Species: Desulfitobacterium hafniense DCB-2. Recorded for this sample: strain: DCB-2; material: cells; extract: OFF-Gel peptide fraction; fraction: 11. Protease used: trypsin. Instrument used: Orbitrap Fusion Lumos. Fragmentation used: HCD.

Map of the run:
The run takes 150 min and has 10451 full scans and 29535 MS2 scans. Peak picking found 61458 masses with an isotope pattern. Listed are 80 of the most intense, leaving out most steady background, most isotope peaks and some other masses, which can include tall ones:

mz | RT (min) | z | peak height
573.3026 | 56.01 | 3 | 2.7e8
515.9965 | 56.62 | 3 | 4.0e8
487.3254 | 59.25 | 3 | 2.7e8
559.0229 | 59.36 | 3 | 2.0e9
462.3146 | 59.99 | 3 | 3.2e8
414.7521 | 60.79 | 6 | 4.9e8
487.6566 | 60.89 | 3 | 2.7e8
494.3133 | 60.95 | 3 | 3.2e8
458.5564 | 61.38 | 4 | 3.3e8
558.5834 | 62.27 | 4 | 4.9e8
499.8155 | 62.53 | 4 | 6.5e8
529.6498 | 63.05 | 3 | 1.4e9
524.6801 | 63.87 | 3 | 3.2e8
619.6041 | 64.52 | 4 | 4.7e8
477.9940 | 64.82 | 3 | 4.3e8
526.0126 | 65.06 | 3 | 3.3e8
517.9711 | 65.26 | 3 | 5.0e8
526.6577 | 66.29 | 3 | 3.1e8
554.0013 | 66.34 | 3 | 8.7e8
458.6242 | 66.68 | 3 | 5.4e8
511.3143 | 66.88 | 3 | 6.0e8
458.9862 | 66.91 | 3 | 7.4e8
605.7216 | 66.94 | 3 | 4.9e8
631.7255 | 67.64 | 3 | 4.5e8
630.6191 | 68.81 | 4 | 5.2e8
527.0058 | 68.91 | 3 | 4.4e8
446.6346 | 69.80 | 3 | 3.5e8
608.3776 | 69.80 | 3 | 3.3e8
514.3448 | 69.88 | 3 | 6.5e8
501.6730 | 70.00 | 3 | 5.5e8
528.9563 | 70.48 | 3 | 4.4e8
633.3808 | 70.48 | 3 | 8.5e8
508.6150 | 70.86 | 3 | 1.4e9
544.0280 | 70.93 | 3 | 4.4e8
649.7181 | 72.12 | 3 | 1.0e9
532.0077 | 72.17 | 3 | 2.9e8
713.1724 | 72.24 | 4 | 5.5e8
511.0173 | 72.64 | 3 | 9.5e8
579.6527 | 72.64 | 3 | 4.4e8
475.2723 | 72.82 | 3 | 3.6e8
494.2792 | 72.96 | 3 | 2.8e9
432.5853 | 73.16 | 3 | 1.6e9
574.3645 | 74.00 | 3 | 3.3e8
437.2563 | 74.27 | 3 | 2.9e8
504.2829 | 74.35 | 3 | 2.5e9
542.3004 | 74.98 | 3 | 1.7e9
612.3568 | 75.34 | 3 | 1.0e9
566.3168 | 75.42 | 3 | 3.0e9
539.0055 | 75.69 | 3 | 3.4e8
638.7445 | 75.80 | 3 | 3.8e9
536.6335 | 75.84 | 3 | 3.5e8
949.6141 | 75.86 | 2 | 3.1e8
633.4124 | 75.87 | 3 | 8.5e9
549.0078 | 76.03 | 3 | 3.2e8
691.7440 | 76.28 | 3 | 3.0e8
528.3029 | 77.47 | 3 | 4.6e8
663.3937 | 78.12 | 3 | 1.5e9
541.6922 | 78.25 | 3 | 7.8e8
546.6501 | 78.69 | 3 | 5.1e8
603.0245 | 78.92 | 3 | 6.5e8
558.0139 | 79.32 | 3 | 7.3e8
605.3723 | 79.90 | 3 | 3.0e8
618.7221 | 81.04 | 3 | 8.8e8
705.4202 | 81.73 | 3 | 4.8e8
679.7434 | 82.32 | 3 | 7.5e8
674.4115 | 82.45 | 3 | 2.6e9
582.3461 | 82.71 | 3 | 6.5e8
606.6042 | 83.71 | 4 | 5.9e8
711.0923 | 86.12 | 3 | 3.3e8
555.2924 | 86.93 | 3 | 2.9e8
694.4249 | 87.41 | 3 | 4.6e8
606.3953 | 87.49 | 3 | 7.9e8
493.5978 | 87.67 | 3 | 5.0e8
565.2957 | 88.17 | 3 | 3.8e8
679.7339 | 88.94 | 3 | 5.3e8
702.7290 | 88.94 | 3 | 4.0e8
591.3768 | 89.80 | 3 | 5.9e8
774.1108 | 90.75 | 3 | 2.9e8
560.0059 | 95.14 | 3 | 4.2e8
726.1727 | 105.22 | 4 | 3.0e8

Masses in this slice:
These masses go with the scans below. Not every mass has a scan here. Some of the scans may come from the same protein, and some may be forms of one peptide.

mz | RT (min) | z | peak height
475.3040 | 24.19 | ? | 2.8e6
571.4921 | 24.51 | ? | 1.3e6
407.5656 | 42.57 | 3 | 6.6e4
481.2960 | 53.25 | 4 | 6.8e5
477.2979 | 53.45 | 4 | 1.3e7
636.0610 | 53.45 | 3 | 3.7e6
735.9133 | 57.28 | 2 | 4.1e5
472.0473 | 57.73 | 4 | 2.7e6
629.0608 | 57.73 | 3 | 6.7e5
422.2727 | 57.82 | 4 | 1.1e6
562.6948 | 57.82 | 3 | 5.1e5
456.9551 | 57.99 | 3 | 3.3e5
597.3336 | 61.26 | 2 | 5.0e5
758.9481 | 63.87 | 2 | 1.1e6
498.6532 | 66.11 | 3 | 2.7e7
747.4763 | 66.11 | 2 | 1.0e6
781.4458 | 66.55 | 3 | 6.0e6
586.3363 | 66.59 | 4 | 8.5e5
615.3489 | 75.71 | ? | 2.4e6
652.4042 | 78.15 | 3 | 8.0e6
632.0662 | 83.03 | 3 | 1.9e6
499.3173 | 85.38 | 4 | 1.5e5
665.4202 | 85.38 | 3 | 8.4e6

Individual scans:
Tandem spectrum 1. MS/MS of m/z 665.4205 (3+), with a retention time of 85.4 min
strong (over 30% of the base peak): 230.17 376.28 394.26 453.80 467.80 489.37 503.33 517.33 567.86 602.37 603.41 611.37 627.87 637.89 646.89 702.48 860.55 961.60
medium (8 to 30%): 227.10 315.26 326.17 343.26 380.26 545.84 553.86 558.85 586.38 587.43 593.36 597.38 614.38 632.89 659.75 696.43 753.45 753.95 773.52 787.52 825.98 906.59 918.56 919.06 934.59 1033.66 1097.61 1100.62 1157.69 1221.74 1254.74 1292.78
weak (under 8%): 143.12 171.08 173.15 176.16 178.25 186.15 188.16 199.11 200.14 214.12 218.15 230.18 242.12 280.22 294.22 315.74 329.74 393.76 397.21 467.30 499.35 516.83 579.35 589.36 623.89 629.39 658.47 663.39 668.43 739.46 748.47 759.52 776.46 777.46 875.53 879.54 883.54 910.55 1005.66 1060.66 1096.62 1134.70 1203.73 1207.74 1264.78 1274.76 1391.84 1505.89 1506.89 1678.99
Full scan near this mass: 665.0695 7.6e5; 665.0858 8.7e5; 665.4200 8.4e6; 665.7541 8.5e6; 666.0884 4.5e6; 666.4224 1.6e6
Fragment matches: 376.28 (y1 +K(tmt)), 489.37 (y2 +I), 603.41 (y3 +N), 702.48 (y4 +V), 773.52 (y5 +A), 860.55 (y6 +S), 961.60 (y7 +T), 1060.66 (y8 +V), 1207.74 (y9 +F), 587.43 (b1 +(tmt)-K(tmt)), 294.22 (b1(2+)), 658.47 (b2 +A), 329.74 (b2(2+)), 787.52 (b3 +E), 394.26 (b3(2+)), 934.59 (b4 +F), 467.80 (b4(2+)), 1033.66 (b5 +V), 517.33 (b5(2+)), 1134.70 (b6 +T), 567.86 (b6(2+)), 1221.74 (b7 +S), 611.37 (b7(2+)), 1292.78 (b8 +A), 646.89 (b8(2+)), 1391.84 (b9 +V), 696.43 (b9(2+)), 1505.89 (b10 +N), 753.45 (b10(2+)), 586.38 (y3-NH3), 558.85 (b6-H2O(2+)), 1203.73 (b7-H2O), 602.37 (b7-H2O(2+)), 1274.76 (b8-H2O), 637.89 (b8-H2O(2+)), 759.52 (a3), 906.59 (a4), 1005.66 (a5), 1264.78 (a8), 659.75 (precursor-NH3(3+)), 214.12 (int(VN)), 230.17 (whole tag), 753.95 (b10(2+) iso1), 1506.89 (b10 iso1)
What it could be:
- (tmt)-K(tmt)AEFVTSAVNIK(tmt) (high)
Protein: Probable GTP-binding protein EngB (engB, B8FVH0)

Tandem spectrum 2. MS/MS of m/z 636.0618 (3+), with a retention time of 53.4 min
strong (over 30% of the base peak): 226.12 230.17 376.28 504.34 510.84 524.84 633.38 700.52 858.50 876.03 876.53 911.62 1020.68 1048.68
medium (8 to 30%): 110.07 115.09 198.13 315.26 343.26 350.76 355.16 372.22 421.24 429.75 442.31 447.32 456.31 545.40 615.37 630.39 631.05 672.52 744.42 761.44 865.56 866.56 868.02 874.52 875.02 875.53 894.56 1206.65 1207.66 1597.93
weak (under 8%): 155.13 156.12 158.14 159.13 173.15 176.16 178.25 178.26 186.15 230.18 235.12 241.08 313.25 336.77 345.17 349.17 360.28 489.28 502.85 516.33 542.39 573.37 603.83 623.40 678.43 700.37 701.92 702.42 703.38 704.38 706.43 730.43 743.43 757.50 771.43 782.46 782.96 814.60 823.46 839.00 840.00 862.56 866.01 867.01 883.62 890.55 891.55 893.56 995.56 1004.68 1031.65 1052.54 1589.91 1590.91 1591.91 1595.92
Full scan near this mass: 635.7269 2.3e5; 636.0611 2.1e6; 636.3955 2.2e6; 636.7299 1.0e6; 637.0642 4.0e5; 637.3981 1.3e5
Fragment matches: 376.28 (y1 +K(tmt)), 447.32 (y2 +A), 504.34 (y3 +G), 633.38 (y4 +E), 761.44 (y5 +Q), 858.50 (y6 +P), 429.75 (y6(2+)), 995.56 (y7 +H), 1206.65 (y9 +PN), 603.83 (y9(2+)), 782.46 (y10(2+) +K(tmt)), 343.26 (b1 +(tmt)-L), 700.52 (b2 +K(tmt)), 350.76 (b2(2+)), 911.62 (b4 +PN), 456.31 (b4(2+)), 1048.68 (b5 +H), 524.84 (b5(2+)), 573.37 (b6(2+) +P), 701.92 (b8(2+) +QE), 730.43 (b9(2+) +G), 615.37 (y4-H2O), 743.43 (y5-H2O), 744.42 (y5-NH3), 372.22 (y5-H2O(2+)), 421.24 (y6-NH3(2+)), 489.28 (y7-H2O(2+)), 1031.65 (b5-NH3), 516.33 (b5-NH3(2+)), 315.26 (a1), 672.52 (a2), 883.62 (a4), 1020.68 (a5), 630.39 (precursor-NH3(3+)), 198.13 (int(PQ-CO)), 226.12 (int(PQ)), 235.12 (int(HP)), 349.17 (int(PNH)), 355.16 (int(PQE)), 706.43 (int(K(tmt)PNH)), 110.07 (Imm-H), 230.17 (whole tag), 702.42 (b8(2+) iso1), 782.96 (y10(2+) iso1), 1207.66 (y9 iso1)
What it could be:
- (tmt)-LK(tmt)PNHPQEGAK(tmt) (high)
Protein: Metal dependent phosphohydrolase (Dhaf_3139, B8G0A1)

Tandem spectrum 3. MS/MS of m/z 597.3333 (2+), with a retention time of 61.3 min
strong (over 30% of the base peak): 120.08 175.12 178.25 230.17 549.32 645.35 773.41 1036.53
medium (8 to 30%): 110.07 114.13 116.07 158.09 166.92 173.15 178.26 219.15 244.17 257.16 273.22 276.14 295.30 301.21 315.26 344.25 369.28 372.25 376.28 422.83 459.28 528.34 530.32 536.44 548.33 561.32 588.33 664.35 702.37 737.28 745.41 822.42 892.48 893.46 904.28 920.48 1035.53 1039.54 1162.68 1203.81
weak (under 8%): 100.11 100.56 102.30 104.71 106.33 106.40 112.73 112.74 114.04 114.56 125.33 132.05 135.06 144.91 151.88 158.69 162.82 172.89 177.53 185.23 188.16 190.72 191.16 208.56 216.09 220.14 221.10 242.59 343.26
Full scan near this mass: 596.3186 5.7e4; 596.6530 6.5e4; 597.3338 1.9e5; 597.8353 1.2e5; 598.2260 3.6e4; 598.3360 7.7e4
Fragment matches: 175.12 (y1 +R), 549.32 (y5), 664.35 (y6 +N(deam)), 822.42 (y8 +SA), 893.46 (y9 +A), 301.21 (b1 +(tmt)-A), 372.25 (b2 +A), 459.28 (b3 +S), 530.32 (b4 +A), 645.35 (b5 +N(deam)), 702.37 (b6 +G), 773.41 (b7 +A), 920.48 (b8 +F), 158.09 (y1-NH3), 257.16 (y2-NH3), 273.22 (a1), 344.25 (a2), 745.41 (a7), 892.48 (a8), 588.33 (precursor-H2O(2+)), 276.14 (int(GAF)), 120.08 (Imm-F), 230.17 (whole tag)
What it could be:
- (tmt)-AASAN(deam)GAFVR (high)
Protein: Putative cell wall binding repeat 2-containing protein (Dhaf_2155, B8FS51)

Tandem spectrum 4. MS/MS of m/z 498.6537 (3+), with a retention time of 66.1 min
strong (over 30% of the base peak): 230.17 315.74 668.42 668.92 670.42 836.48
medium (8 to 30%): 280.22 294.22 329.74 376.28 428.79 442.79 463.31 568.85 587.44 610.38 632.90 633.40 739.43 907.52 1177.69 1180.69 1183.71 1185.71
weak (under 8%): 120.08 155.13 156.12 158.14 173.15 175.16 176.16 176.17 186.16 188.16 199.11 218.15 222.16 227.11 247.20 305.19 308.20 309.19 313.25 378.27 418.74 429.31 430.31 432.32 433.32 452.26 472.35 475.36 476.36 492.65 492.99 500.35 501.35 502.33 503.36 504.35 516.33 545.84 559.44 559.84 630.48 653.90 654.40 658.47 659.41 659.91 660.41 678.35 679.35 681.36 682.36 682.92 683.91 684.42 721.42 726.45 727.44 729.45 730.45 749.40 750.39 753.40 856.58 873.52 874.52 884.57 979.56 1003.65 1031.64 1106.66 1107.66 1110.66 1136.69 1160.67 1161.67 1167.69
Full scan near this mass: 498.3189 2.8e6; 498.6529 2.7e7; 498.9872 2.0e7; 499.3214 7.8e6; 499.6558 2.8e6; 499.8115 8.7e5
Fragment matches: 376.28 (y1 +K(tmt)), 463.31 (y2 +S), 610.38 (y3 +F), 739.43 (y4 +Q(deam)), 836.48 (y5 +P), 418.74 (y5(2+)), 907.52 (y6 +A), 587.44 (b1 +(tmt)-K(tmt)), 294.22 (b1(2+)), 658.47 (b2 +A), 329.74 (b2(2+)), 378.27 (b3(2+) +P), 884.57 (b4 +Q(deam)), 442.79 (b4(2+)), 1031.64 (b5 +F), 516.33 (b5(2+)), 559.84 (b6(2+) +S), 721.42 (y4-H2O), 559.44 (a1), 630.48 (a2), 856.58 (a4), 1003.65 (a5), 492.65 (precursor-H2O(3+)), 120.08 (Imm-F), 230.17 (whole tag), 492.99 (precursor-H2O(3+) iso1)
What it could be:
- (tmt)-K(tmt)APQ(deam)FSK(tmt) (high)
Protein: Small ribosomal subunit protein uS9 (rpsI, B8FW05)

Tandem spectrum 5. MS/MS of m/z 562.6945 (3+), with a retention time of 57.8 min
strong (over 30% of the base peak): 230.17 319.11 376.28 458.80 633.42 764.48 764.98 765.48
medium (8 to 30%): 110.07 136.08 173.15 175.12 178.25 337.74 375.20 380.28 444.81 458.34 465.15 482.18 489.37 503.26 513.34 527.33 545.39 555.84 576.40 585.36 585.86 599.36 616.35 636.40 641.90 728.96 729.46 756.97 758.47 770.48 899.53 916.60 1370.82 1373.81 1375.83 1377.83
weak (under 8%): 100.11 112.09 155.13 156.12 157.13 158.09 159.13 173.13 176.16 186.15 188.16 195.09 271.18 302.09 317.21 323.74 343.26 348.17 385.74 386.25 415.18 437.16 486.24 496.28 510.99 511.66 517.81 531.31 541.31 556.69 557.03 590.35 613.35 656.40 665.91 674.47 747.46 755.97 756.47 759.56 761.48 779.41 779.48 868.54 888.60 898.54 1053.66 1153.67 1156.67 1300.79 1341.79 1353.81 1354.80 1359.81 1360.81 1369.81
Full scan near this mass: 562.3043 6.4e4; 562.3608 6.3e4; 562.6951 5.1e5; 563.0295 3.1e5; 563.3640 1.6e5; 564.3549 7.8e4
Fragment matches: 376.28 (y1 +K(tmt)), 489.37 (y2 +I), 576.40 (y3 +S), 633.42 (y4 +G), 770.48 (y5 +H), 385.74 (y5(2+)), 899.53 (y6 +E), 317.21 (b1 +(tmt)-S), 674.47 (b2 +K(tmt)), 337.74 (b2(2+)), 916.60 (b4 +LE), 458.80 (b4(2+)), 1053.66 (b5 +H), 527.33 (b5(2+)), 555.84 (b6(2+) +G), 599.36 (b7(2+) +S), 590.35 (b7-H2O(2+)), 759.56 (a3), 888.60 (a4), 556.69 (precursor-H2O(3+)), 110.07 (Imm-H), 230.17 (whole tag), 557.03 (precursor-H2O(3+) iso1)
What it could be:
- (tmt)-SK(tmt)LEHGSIK(tmt) (high)
Protein: Transposase IS1634 family protein (Dhaf_1448, B8FNX6)

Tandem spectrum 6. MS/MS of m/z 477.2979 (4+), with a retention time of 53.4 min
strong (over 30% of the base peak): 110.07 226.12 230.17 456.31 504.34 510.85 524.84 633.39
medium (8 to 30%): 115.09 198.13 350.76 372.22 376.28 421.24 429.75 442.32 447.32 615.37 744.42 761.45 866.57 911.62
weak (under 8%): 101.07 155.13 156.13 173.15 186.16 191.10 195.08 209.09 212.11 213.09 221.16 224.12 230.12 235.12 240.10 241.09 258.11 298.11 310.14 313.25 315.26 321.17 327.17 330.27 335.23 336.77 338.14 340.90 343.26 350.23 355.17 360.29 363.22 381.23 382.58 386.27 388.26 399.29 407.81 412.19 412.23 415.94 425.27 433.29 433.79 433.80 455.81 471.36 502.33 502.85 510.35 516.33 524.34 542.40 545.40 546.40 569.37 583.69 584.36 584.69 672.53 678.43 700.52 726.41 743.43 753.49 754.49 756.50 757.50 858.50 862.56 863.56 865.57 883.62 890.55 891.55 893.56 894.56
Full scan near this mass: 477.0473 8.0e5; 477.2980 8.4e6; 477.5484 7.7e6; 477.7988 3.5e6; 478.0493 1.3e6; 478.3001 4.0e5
The same neutral mass as scan 2, in a different charge state and at about the same time. Recurring here: that scan's b5(2+), y1, y2, y3, y4, y5, y6 and y6(2+).
Fragment matches: 376.28 (y1 +K(tmt)), 447.32 (y2 +A), 504.34 (y3 +G), 633.39 (y4 +E), 761.45 (y5 +Q), 381.23 (y5(2+)), 858.50 (y6 +P), 429.75 (y6(2+)), 343.26 (b1 +(tmt)-L), 700.52 (b2 +K(tmt)), 350.76 (b2(2+)), 399.29 (b3(2+) +P), 911.62 (b4 +N), 456.31 (b4(2+)), 524.84 (b5(2+) +H), 350.23 (b5(3+)), 382.58 (b6(3+) +P), 425.27 (b7(3+) +Q), 615.37 (y4-H2O), 743.43 (y5-H2O), 744.42 (y5-NH3), 372.22 (y5-H2O(2+)), 421.24 (y6-NH3(2+)), 516.33 (b5-NH3(2+)), 315.26 (a1), 672.53 (a2), 883.62 (a4), 198.13 (int(PQ-CO)), 212.11 (int(PN)), 226.12 (int(PQ)), 230.12 (int(QE-CO)), 235.12 (int(HP)), 240.10 (int(QE-H2O)), 258.11 (int(QE)), 355.17 (int(PQE)), 412.19 (int(PQEG)), 569.37 (int(K(tmt)PN)), 101.07 (Imm-Q), 110.07 (Imm-H), 230.17 (whole tag)
What it could be:
- (tmt)-LK(tmt)PNHPQEGAK(tmt) (high)
Protein: Metal dependent phosphohydrolase (Dhaf_3139, B8G0A1)

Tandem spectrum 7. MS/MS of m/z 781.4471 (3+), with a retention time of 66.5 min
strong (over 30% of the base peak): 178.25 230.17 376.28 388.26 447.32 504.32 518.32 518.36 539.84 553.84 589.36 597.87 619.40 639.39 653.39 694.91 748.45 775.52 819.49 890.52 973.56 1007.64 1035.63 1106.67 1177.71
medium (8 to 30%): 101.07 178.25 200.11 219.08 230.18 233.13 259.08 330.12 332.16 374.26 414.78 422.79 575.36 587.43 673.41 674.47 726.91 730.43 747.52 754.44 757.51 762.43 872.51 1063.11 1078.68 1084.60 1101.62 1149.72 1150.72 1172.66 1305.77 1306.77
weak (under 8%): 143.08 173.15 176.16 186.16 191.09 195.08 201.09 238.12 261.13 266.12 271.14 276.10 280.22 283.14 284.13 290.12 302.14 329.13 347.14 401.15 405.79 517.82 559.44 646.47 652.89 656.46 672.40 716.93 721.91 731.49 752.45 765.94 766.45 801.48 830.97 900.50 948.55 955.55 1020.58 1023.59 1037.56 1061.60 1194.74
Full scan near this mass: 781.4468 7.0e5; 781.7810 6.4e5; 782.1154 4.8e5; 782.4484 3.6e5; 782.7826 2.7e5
Fragment matches: 376.28 (y1 +K(tmt)), 447.32 (y2 +A), 518.36 (y3 +A), 619.40 (y4 +T), 748.45 (y5 +E), 819.49 (y6 +A), 890.52 (y7 +A), 1037.56 (y8 +M(ox)), 587.43 (b1 +(tmt)-K(tmt)), 674.47 (b2 +S), 775.52 (b3 +T), 388.26 (b3(2+)), 1035.63 (b5 +PY), 518.32 (b5(2+)), 1106.67 (b6 +A), 553.84 (b6(2+)), 1177.71 (b7 +A), 589.36 (b7(2+)), 1305.77 (b8 +Q), 653.39 (b8(2+)), 726.91 (b9(2+) +M(ox)), 762.43 (b10(2+) +A), 730.43 (y5-H2O), 801.48 (y6-H2O), 872.51 (y7-H2O), 973.56 (y8-CH4SO), 1101.62 (y9-CH4SO), 1172.66 (y10-CH4SO), 656.46 (b2-H2O), 757.51 (b3-H2O), 559.44 (a1), 646.47 (a2), 747.52 (a3), 1007.64 (a5), 1078.68 (a6), 1149.72 (a7), 143.08 (int(AA)), 191.09 (int(M(ox)A-CO)), 200.11 (int(AQ)), 201.09 (int(AE)), 219.08 (int(M(ox)A)), 233.13 (int(PY-CO)), 261.13 (int(PY)), 271.14 (int(AAQ)), 276.10 (int(QM(ox))), 284.13 (int(AET-H2O)), 290.12 (int(M(ox)AA)), 302.14 (int(AET)), 332.16 (int(PYA)), 347.14 (int(AQM(ox))), 101.07 (Imm-Q), 230.17 (whole tag), 1150.72 (a7 iso1), 1306.77 (b8 iso1)
What it could be:
- (tmt)-K(tmt)STPYAAQM(ox)AAETAAK(tmt) (high)
Protein: Small ribosomal subunit protein uS11 (rpsK, B8G1Z2)

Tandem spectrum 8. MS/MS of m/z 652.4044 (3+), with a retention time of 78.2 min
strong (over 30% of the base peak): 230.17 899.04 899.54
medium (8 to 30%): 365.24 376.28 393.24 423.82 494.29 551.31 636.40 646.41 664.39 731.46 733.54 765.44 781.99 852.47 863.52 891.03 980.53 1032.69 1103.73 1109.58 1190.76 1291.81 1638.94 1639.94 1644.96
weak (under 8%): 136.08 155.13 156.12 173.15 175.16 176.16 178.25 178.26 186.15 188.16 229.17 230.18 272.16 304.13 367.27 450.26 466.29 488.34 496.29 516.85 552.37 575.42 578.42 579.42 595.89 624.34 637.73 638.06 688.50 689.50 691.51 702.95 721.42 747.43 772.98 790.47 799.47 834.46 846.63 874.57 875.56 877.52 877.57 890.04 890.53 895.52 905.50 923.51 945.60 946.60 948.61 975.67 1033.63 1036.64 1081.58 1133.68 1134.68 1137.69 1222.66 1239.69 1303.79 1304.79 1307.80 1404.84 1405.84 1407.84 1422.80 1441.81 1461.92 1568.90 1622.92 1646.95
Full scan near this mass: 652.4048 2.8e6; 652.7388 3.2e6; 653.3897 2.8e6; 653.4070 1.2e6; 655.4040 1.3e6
Fragment matches: 376.28 (y1 +K(tmt)), 733.54 (y2 +K(tmt)), 367.27 (y2(2+)), 846.63 (y3 +L), 423.82 (y3(2+)), 975.67 (y4 +E), 488.34 (y4(2+)), 1032.69 (y5 +G), 516.85 (y5(2+)), 1103.73 (y6 +A), 552.37 (y6(2+)), 1190.76 (y7 +S), 595.89 (y7(2+)), 1291.81 (y8 +T), 646.41 (y8(2+)), 702.95 (y9(2+) +L), 1461.92 (y10 +G), 731.46 (y10(2+)), 781.99 (y11(2+) +T), 393.24 (b1 +(tmt)-Y), 494.29 (b2 +T), 551.31 (b3 +G), 664.39 (b4 +L), 765.44 (b5 +T), 852.47 (b6 +S), 923.51 (b7 +A), 980.53 (b8 +G), 1109.58 (b9 +E), 1222.66 (b10 +L), 790.47 (b11(2+) +K(tmt)), 772.98 (y11-H2O(2+)), 747.43 (b5-H2O), 834.46 (b6-H2O), 905.50 (b7-H2O), 365.24 (a1), 466.29 (a2), 636.40 (a4), 895.52 (a7), 1081.58 (a9), 272.16 (int(TGL)), 136.08 (Imm-Y), 230.17 (whole tag)
What it could be:
- (tmt)-YTGLTSAGELK(tmt)K(tmt) (high)
Protein: Efflux transporter, RND family, MFP subunit (Dhaf_3233, B8G1J9)

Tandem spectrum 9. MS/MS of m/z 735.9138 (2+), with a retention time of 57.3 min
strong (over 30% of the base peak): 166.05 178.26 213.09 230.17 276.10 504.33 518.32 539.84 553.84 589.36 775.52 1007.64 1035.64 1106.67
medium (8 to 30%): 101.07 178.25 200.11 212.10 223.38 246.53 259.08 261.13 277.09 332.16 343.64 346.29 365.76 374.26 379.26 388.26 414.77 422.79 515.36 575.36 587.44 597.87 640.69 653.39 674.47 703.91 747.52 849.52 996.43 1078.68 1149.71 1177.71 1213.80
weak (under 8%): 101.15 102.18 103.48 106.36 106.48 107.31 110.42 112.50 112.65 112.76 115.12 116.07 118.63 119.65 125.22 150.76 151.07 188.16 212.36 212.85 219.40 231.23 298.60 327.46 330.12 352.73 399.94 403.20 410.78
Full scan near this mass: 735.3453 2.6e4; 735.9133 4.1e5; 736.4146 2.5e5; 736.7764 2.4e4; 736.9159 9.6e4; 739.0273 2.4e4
Compared with scan 7, the neutral mass is about 871.51 Da lighter. Shared peaks include that scan's b3, b5, b5(2+), b6, b6(2+), b7, b7(2+) and b8(2+). Moved by the same mass: that scan's y8 to 166.05 (y1 here).
Fragment matches: 166.05 (y1 +M(ox)), 587.44 (b1 +(tmt)-K(tmt)), 674.47 (b2 +S), 775.52 (b3 +T), 1035.64 (b5 +PY), 518.32 (b5(2+)), 1106.67 (b6 +A), 553.84 (b6(2+)), 1177.71 (b7 +A), 589.36 (b7(2+)), 653.39 (b8(2+) +Q), 276.10 (y2-H2O), 277.09 (y2-NH3), 747.52 (a3), 1007.64 (a5), 1078.68 (a6), 1149.71 (a7), 703.91 (precursor-CH4SO(2+)), 332.16 (int(PYA)), 403.20 (int(PYAA)), 101.07 (Imm-Q), 230.17 (whole tag)
What it could be:
- (tmt)-K(tmt)STPYAAQM(ox) (high)
Protein: Small ribosomal subunit protein uS11 (rpsK, B8G1Z2)

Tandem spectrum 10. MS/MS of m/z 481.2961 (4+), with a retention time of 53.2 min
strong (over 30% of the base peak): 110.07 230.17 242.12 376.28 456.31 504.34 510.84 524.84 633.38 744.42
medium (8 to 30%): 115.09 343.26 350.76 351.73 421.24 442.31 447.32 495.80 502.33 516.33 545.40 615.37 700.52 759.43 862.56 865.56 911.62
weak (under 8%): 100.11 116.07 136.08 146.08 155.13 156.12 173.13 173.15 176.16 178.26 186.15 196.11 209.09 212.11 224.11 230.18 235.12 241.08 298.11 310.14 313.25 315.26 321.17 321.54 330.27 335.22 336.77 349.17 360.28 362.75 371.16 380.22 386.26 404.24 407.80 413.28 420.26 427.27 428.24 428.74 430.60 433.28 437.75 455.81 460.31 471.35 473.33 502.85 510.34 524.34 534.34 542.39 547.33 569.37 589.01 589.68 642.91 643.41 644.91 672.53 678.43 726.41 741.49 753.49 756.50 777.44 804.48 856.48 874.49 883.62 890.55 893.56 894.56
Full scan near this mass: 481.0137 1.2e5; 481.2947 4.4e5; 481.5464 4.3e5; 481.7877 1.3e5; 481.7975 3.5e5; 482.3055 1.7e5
Fragment matches: 376.28 (y1 +K(tmt)), 447.32 (y2 +A), 504.34 (y3 +G), 633.38 (y4 +E), 874.49 (y6 +P(ox)Q), 437.75 (y6(2+)), 343.26 (b1 +(tmt)-L), 700.52 (b2 +K(tmt)), 350.76 (b2(2+)), 911.62 (b4 +PN), 456.31 (b4(2+)), 524.84 (b5(2+) +H), 430.60 (b7(3+) +P(ox)Q), 615.37 (y4-H2O), 744.42 (y5-NH3), 856.48 (y6-H2O), 428.74 (y6-H2O(2+)), 516.33 (b5-NH3(2+)), 315.26 (a1), 672.53 (a2), 883.62 (a4), 212.11 (int(PN)), 242.12 (int(P(ox)Q)), 349.17 (int(PNH)), 371.16 (int(P(ox)QE)), 569.37 (int(K(tmt)PN)), 110.07 (Imm-H), 230.17 (whole tag)
What it could be:
- (tmt)-LK(tmt)PNHP(ox)QEGAK(tmt) (low)
Protein: Metal dependent phosphohydrolase (Dhaf_3139, B8G0A1), if the peptide is right

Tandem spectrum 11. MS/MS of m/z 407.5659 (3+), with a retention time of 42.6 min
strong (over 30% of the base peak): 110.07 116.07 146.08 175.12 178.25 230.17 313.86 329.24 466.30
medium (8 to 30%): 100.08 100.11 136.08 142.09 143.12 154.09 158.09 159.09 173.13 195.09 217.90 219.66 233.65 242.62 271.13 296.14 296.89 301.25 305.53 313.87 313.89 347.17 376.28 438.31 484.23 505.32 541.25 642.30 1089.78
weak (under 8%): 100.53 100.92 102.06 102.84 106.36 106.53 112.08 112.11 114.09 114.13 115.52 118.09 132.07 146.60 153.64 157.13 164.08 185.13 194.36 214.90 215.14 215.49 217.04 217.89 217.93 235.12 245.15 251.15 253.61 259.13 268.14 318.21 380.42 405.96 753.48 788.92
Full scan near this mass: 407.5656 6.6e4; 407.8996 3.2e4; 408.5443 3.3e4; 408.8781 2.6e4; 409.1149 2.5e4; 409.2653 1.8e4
Fragment matches: 175.12 (y1 +R), 347.17 (y3 +GD), 484.23 (y4 +H), 242.62 (y4(2+)), 541.25 (y5 +G), 271.13 (y5(2+)), 642.30 (y6 +T), 329.24 (b1 +(tmt)-V), 466.30 (b2 +H), 233.65 (b2(2+)), 158.09 (y1-NH3), 301.25 (a1), 438.31 (a2), 296.14 (int(TGH)), 110.07 (Imm-H), 230.17 (whole tag)
What it could be:
- (tmt)-VHLTGHGDR (high)
Protein: Histidinol-phosphatase (Dhaf_4086, B8FT79)

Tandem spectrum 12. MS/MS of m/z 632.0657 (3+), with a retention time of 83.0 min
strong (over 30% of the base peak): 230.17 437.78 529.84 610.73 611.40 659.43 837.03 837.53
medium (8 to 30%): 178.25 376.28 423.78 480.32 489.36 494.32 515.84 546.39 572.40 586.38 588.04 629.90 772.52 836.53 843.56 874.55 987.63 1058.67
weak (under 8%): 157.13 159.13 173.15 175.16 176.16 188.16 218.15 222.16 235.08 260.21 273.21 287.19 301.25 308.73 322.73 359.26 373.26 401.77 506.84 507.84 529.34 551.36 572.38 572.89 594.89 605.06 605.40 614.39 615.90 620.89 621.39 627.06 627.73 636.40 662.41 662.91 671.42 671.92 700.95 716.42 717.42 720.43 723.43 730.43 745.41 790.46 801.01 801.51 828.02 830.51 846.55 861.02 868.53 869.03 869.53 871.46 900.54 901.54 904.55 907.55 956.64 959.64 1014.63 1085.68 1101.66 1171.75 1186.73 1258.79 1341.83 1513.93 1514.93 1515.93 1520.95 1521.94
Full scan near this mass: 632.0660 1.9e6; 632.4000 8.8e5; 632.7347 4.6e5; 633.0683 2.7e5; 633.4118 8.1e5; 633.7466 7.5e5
Fragment matches: 376.28 (y1 +K(tmt)), 489.36 (y2 +L), 636.40 (y3 +M(ox)), 723.43 (y4 +S), 907.55 (y6 +AL), 287.19 (b1 +(tmt)-G), 322.73 (b2(2+) +K(tmt)), 373.26 (b3(2+) +T), 874.55 (b4 +E), 437.78 (b4(2+)), 987.63 (b5 +I), 494.32 (b5(2+)), 1058.67 (b6 +A), 529.84 (b6(2+)), 1171.75 (b7 +L), 586.38 (b7(2+)), 1258.79 (b8 +S), 629.90 (b8(2+)), 572.40 (y3-CH4SO), 659.43 (y4-CH4SO), 772.52 (y5-CH4SO), 843.56 (y6-CH4SO), 956.64 (y7-CH4SO), 1085.68 (y8-CH4SO), 1186.73 (y9-CH4SO), 620.89 (b8-H2O(2+)), 1341.83 (b9-CH4SO), 846.55 (a4), 959.64 (a5), 610.73 (precursor-CH4SO(3+)), 230.17 (whole tag)
What it could be:
- (tmt)-GK(tmt)TEIALSM(ox)LK(tmt) (high)
Protein: Transposase (Dhaf_4711, B8FXV5)

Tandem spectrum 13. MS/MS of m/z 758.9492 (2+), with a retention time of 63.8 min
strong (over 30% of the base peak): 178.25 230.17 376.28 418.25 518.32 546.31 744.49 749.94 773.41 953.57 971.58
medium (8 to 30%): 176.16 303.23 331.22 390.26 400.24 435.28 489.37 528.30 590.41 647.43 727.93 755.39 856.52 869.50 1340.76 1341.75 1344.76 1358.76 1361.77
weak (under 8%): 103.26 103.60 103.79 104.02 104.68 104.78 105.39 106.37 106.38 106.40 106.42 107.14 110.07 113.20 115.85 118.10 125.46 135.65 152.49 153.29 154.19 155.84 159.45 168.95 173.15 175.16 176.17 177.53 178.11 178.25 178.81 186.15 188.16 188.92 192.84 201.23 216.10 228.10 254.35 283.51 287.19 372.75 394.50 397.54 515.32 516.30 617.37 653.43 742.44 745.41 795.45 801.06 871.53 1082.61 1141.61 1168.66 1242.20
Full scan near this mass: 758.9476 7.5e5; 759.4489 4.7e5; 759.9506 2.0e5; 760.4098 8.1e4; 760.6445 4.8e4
Fragment matches: 376.28 (y1 +K(tmt)), 489.37 (y2 +L), 590.41 (y3 +T), 647.43 (y4 +G), 744.49 (y5 +P), 372.75 (y5(2+)), 971.58 (y7 +P(ox)N), 331.22 (b1 +(tmt)-T), 418.25 (b2 +S), 546.31 (b3 +Q), 773.41 (b5 +P(ox)N), 1141.61 (b9), 953.57 (y7-H2O), 1082.61 (y8-NH3), 1168.66 (y9-H2O), 400.24 (b2-H2O), 528.30 (b3-H2O), 755.39 (b5-H2O), 303.23 (a1), 390.26 (a2), 518.32 (a3), 745.41 (a5), 749.94 (precursor-H2O(2+)), 216.10 (int(SQ)), 228.10 (int(P(ox)N)), 230.17 (whole tag)
What it could be:
- (tmt)-TSQP(ox)NPGTLK(tmt) (medium)
Protein: DegV family protein (Dhaf_2746, B8FWG0), if the peptide is right

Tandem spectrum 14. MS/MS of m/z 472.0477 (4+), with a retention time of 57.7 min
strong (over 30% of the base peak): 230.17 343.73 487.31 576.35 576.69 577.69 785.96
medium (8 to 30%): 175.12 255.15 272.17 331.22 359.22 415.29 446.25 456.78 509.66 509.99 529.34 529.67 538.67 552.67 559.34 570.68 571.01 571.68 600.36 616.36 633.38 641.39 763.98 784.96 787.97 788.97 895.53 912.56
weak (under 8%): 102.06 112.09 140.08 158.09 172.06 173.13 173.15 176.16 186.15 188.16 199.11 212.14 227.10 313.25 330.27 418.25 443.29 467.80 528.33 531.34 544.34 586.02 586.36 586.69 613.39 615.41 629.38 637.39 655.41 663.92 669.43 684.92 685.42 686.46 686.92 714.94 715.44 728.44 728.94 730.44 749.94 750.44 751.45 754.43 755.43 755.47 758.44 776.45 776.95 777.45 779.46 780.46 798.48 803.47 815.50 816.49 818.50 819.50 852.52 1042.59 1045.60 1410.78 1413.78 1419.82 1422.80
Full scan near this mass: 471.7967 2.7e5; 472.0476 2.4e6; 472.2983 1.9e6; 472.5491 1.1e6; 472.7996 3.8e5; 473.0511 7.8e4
Fragment matches: 175.12 (y1 +R), 272.17 (y2 +P), 686.46 (y4 +GK(tmt)), 343.73 (y4(2+)), 815.50 (y5 +E), 912.56 (y6 +P), 456.78 (y6(2+)), 663.92 (y8(2+) +GK(tmt)), 763.98 (y10(2+) +SL), 509.66 (y10(3+)), 359.22 (b1 +(tmt)-E), 446.25 (b2 +S), 559.34 (b3 +L), 616.36 (b4 +G), 487.31 (b5(2+) +K(tmt)), 600.36 (b7(2+) +PE), 538.67 (b9(3+) +GK(tmt)), 158.09 (y1-NH3), 255.15 (y2-NH3), 669.43 (y4-NH3), 798.48 (y5-NH3), 895.53 (y6-NH3), 655.41 (y8-NH3(2+)), 755.47 (y10-NH3(2+)), 331.22 (a1), 418.25 (a2), 531.34 (a3), 467.80 (precursor-NH3(4+)), 544.34 (int(EGK(tmt))), 615.41 (int(SLGK(tmt))), 641.39 (int(GK(tmt)PE)), 102.06 (Imm-E), 112.09 (Imm-R-NH3), 230.17 (whole tag), 509.99 (y10(3+) iso1), 816.49 (y5 iso1)
What it could be:
- (tmt)-ESLGK(tmt)PEGK(tmt)PR (high)
Protein: Uncharacterized protein (Dhaf_2898, B8FYJ8)

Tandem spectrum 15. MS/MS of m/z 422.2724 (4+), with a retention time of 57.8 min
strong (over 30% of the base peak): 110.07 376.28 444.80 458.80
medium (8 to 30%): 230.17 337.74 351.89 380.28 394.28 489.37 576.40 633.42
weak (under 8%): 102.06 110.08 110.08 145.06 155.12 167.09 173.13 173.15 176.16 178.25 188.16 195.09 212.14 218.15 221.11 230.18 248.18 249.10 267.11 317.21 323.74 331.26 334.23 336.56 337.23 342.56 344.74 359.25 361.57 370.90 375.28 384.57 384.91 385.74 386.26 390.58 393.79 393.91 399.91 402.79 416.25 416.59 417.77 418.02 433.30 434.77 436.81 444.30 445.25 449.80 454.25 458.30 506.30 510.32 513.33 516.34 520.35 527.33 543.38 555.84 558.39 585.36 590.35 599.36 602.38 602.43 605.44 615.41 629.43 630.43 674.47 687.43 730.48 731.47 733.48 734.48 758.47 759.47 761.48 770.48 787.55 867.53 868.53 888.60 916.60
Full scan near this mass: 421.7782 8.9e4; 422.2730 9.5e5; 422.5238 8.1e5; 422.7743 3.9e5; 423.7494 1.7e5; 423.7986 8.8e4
The same neutral mass as scan 5, at another charge and at about the same time. The peaks in common include scan 5's b6(2+), b7(2+), y1, y2, y3, y4, y5 and y5(2+).
Fragment matches: 376.28 (y1 +K(tmt)), 489.37 (y2 +I), 576.40 (y3 +S), 633.42 (y4 +G), 770.48 (y5 +H), 385.74 (y5(2+)), 317.21 (b1 +(tmt)-S), 674.47 (b2 +K(tmt)), 337.74 (b2(2+)), 787.55 (b3 +L), 394.28 (b3(2+)), 916.60 (b4 +E), 458.80 (b4(2+)), 527.33 (b5(2+) +H), 351.89 (b5(3+)), 555.84 (b6(2+) +G), 370.90 (b6(3+)), 599.36 (b7(2+) +S), 399.91 (b7(3+)), 359.25 (y1-NH3), 558.39 (y3-H2O), 615.41 (y4-H2O), 449.80 (b4-H2O(2+)), 590.35 (b7-H2O(2+)), 888.60 (a4), 417.77 (precursor-H2O(4+)), 145.06 (int(GS)), 167.09 (int(HG-CO)), 195.09 (int(HG)), 249.10 (int(EH-H2O)), 267.11 (int(EH)), 102.06 (Imm-E), 110.07 (Imm-H), 230.17 (whole tag), 418.02 (precursor-H2O(4+) iso1)
What it could be:
- (tmt)-SK(tmt)LEHGSIK(tmt) (high)
Protein: Transposase IS1634 family protein (Dhaf_1448, B8FNX6)

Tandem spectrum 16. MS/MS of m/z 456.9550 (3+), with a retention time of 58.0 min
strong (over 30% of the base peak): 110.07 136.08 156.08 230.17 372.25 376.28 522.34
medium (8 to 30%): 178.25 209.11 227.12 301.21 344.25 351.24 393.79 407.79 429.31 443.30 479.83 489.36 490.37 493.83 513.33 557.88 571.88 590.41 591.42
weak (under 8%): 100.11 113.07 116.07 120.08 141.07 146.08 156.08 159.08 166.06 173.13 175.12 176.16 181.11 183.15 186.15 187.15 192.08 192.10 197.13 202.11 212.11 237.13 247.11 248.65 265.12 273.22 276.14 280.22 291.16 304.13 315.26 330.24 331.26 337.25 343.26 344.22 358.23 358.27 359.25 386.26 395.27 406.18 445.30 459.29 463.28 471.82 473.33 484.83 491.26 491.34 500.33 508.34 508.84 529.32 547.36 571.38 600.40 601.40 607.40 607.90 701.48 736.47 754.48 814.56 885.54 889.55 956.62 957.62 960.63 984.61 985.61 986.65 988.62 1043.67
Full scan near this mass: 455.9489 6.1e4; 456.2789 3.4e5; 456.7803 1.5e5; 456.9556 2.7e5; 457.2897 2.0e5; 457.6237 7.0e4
Fragment matches: 156.08 (y1 +H), 227.12 (y2 +A), 701.48 (b2 +(tmt)-K(tmt)N), 351.24 (b2(2+)), 814.56 (b3 +I), 407.79 (b3(2+)), 443.30 (b4(2+) +A), 986.65 (b5 +T), 493.83 (b5(2+)), 1043.67 (b6 +G), 522.34 (b6(2+)), 571.88 (b7(2+) +V), 607.40 (b8(2+) +A), 209.11 (y2-H2O), 484.83 (b5-H2O(2+)), 513.33 (b6-H2O(2+)), 110.07 (Imm-H), 230.17 (whole tag)
What it could be:
- (tmt)-K(tmt)NIATGVAH (high)
Protein: Small ribosomal subunit protein uS11 (rpsK, B8G1Z2)

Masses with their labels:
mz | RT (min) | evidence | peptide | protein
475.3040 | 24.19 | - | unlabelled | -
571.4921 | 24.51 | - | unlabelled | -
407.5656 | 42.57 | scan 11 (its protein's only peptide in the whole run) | (tmt)-VHLTGHGDR | Histidinol-phosphatase (B8FT79) (rests on one peptide)
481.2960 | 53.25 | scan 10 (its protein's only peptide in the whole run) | (tmt)-LK(tmt)PNHP(ox)QEGAK(tmt) (only a guess) | Metal dependent phosphohydrolase (B8G0A1), if the peptide is right (rests on one peptide)
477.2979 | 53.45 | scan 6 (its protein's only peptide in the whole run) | (tmt)-LK(tmt)PNHPQEGAK(tmt) | Metal dependent phosphohydrolase (B8G0A1) (rests on one peptide)
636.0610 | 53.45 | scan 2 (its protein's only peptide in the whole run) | (tmt)-LK(tmt)PNHPQEGAK(tmt) | Metal dependent phosphohydrolase (B8G0A1) (rests on one peptide)
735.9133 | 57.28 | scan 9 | (tmt)-K(tmt)STPYAAQM(ox) | rpsK
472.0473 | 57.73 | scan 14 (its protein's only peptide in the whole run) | (tmt)-ESLGK(tmt)PEGK(tmt)PR | Uncharacterized protein (B8FYJ8) (rests on one peptide)
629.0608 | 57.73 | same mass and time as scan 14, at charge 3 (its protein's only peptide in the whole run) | (tmt)-ESLGK(tmt)PEGK(tmt)PR | Uncharacterized protein (B8FYJ8) (rests on one peptide)
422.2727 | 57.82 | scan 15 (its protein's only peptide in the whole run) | (tmt)-SK(tmt)LEHGSIK(tmt) | Transposase IS1634 family protein (B8FNX6) (rests on one peptide)
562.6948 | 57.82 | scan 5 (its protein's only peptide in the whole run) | (tmt)-SK(tmt)LEHGSIK(tmt) | Transposase IS1634 family protein (B8FNX6) (rests on one peptide)
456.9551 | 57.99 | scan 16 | (tmt)-K(tmt)NIATGVAH | rpsK
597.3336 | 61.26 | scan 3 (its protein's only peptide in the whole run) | (tmt)-AASAN(deam)GAFVR | Putative cell wall binding repeat 2-containing protein (B8FS51) (rests on one peptide)
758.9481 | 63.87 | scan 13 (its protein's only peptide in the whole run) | (tmt)-TSQP(ox)NPGTLK(tmt) (uncertain) | DegV family protein (B8FWG0), if the peptide is right (rests on one peptide)
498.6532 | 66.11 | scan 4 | (tmt)-K(tmt)APQ(deam)FSK(tmt) | rpsI
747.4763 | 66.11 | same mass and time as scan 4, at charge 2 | (tmt)-K(tmt)APQ(deam)FSK(tmt) | rpsI
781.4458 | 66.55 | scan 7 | (tmt)-K(tmt)STPYAAQM(ox)AAETAAK(tmt) | rpsK
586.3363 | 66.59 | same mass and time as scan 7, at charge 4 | (tmt)-K(tmt)STPYAAQM(ox)AAETAAK(tmt) | rpsK
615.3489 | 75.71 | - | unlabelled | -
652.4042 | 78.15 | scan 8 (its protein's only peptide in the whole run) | (tmt)-YTGLTSAGELK(tmt)K(tmt) | Efflux transporter, RND family, MFP subunit (B8G1J9) (rests on one peptide)
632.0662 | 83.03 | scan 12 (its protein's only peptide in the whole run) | (tmt)-GK(tmt)TEIALSM(ox)LK(tmt) | Transposase (B8FXV5) (rests on one peptide)
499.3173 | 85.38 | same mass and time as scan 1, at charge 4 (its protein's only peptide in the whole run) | (tmt)-K(tmt)AEFVTSAVNIK(tmt) | engB (rests on one peptide)
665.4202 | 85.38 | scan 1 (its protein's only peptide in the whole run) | (tmt)-K(tmt)AEFVTSAVNIK(tmt) | engB (rests on one peptide)

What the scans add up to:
- Scans 7, 9 and 16: 3 peptides of Small ribosomal subunit protein uS11 (rpsK, B8G1Z2). These scans cover residues 14-22 and 57-72 of its 129 residues.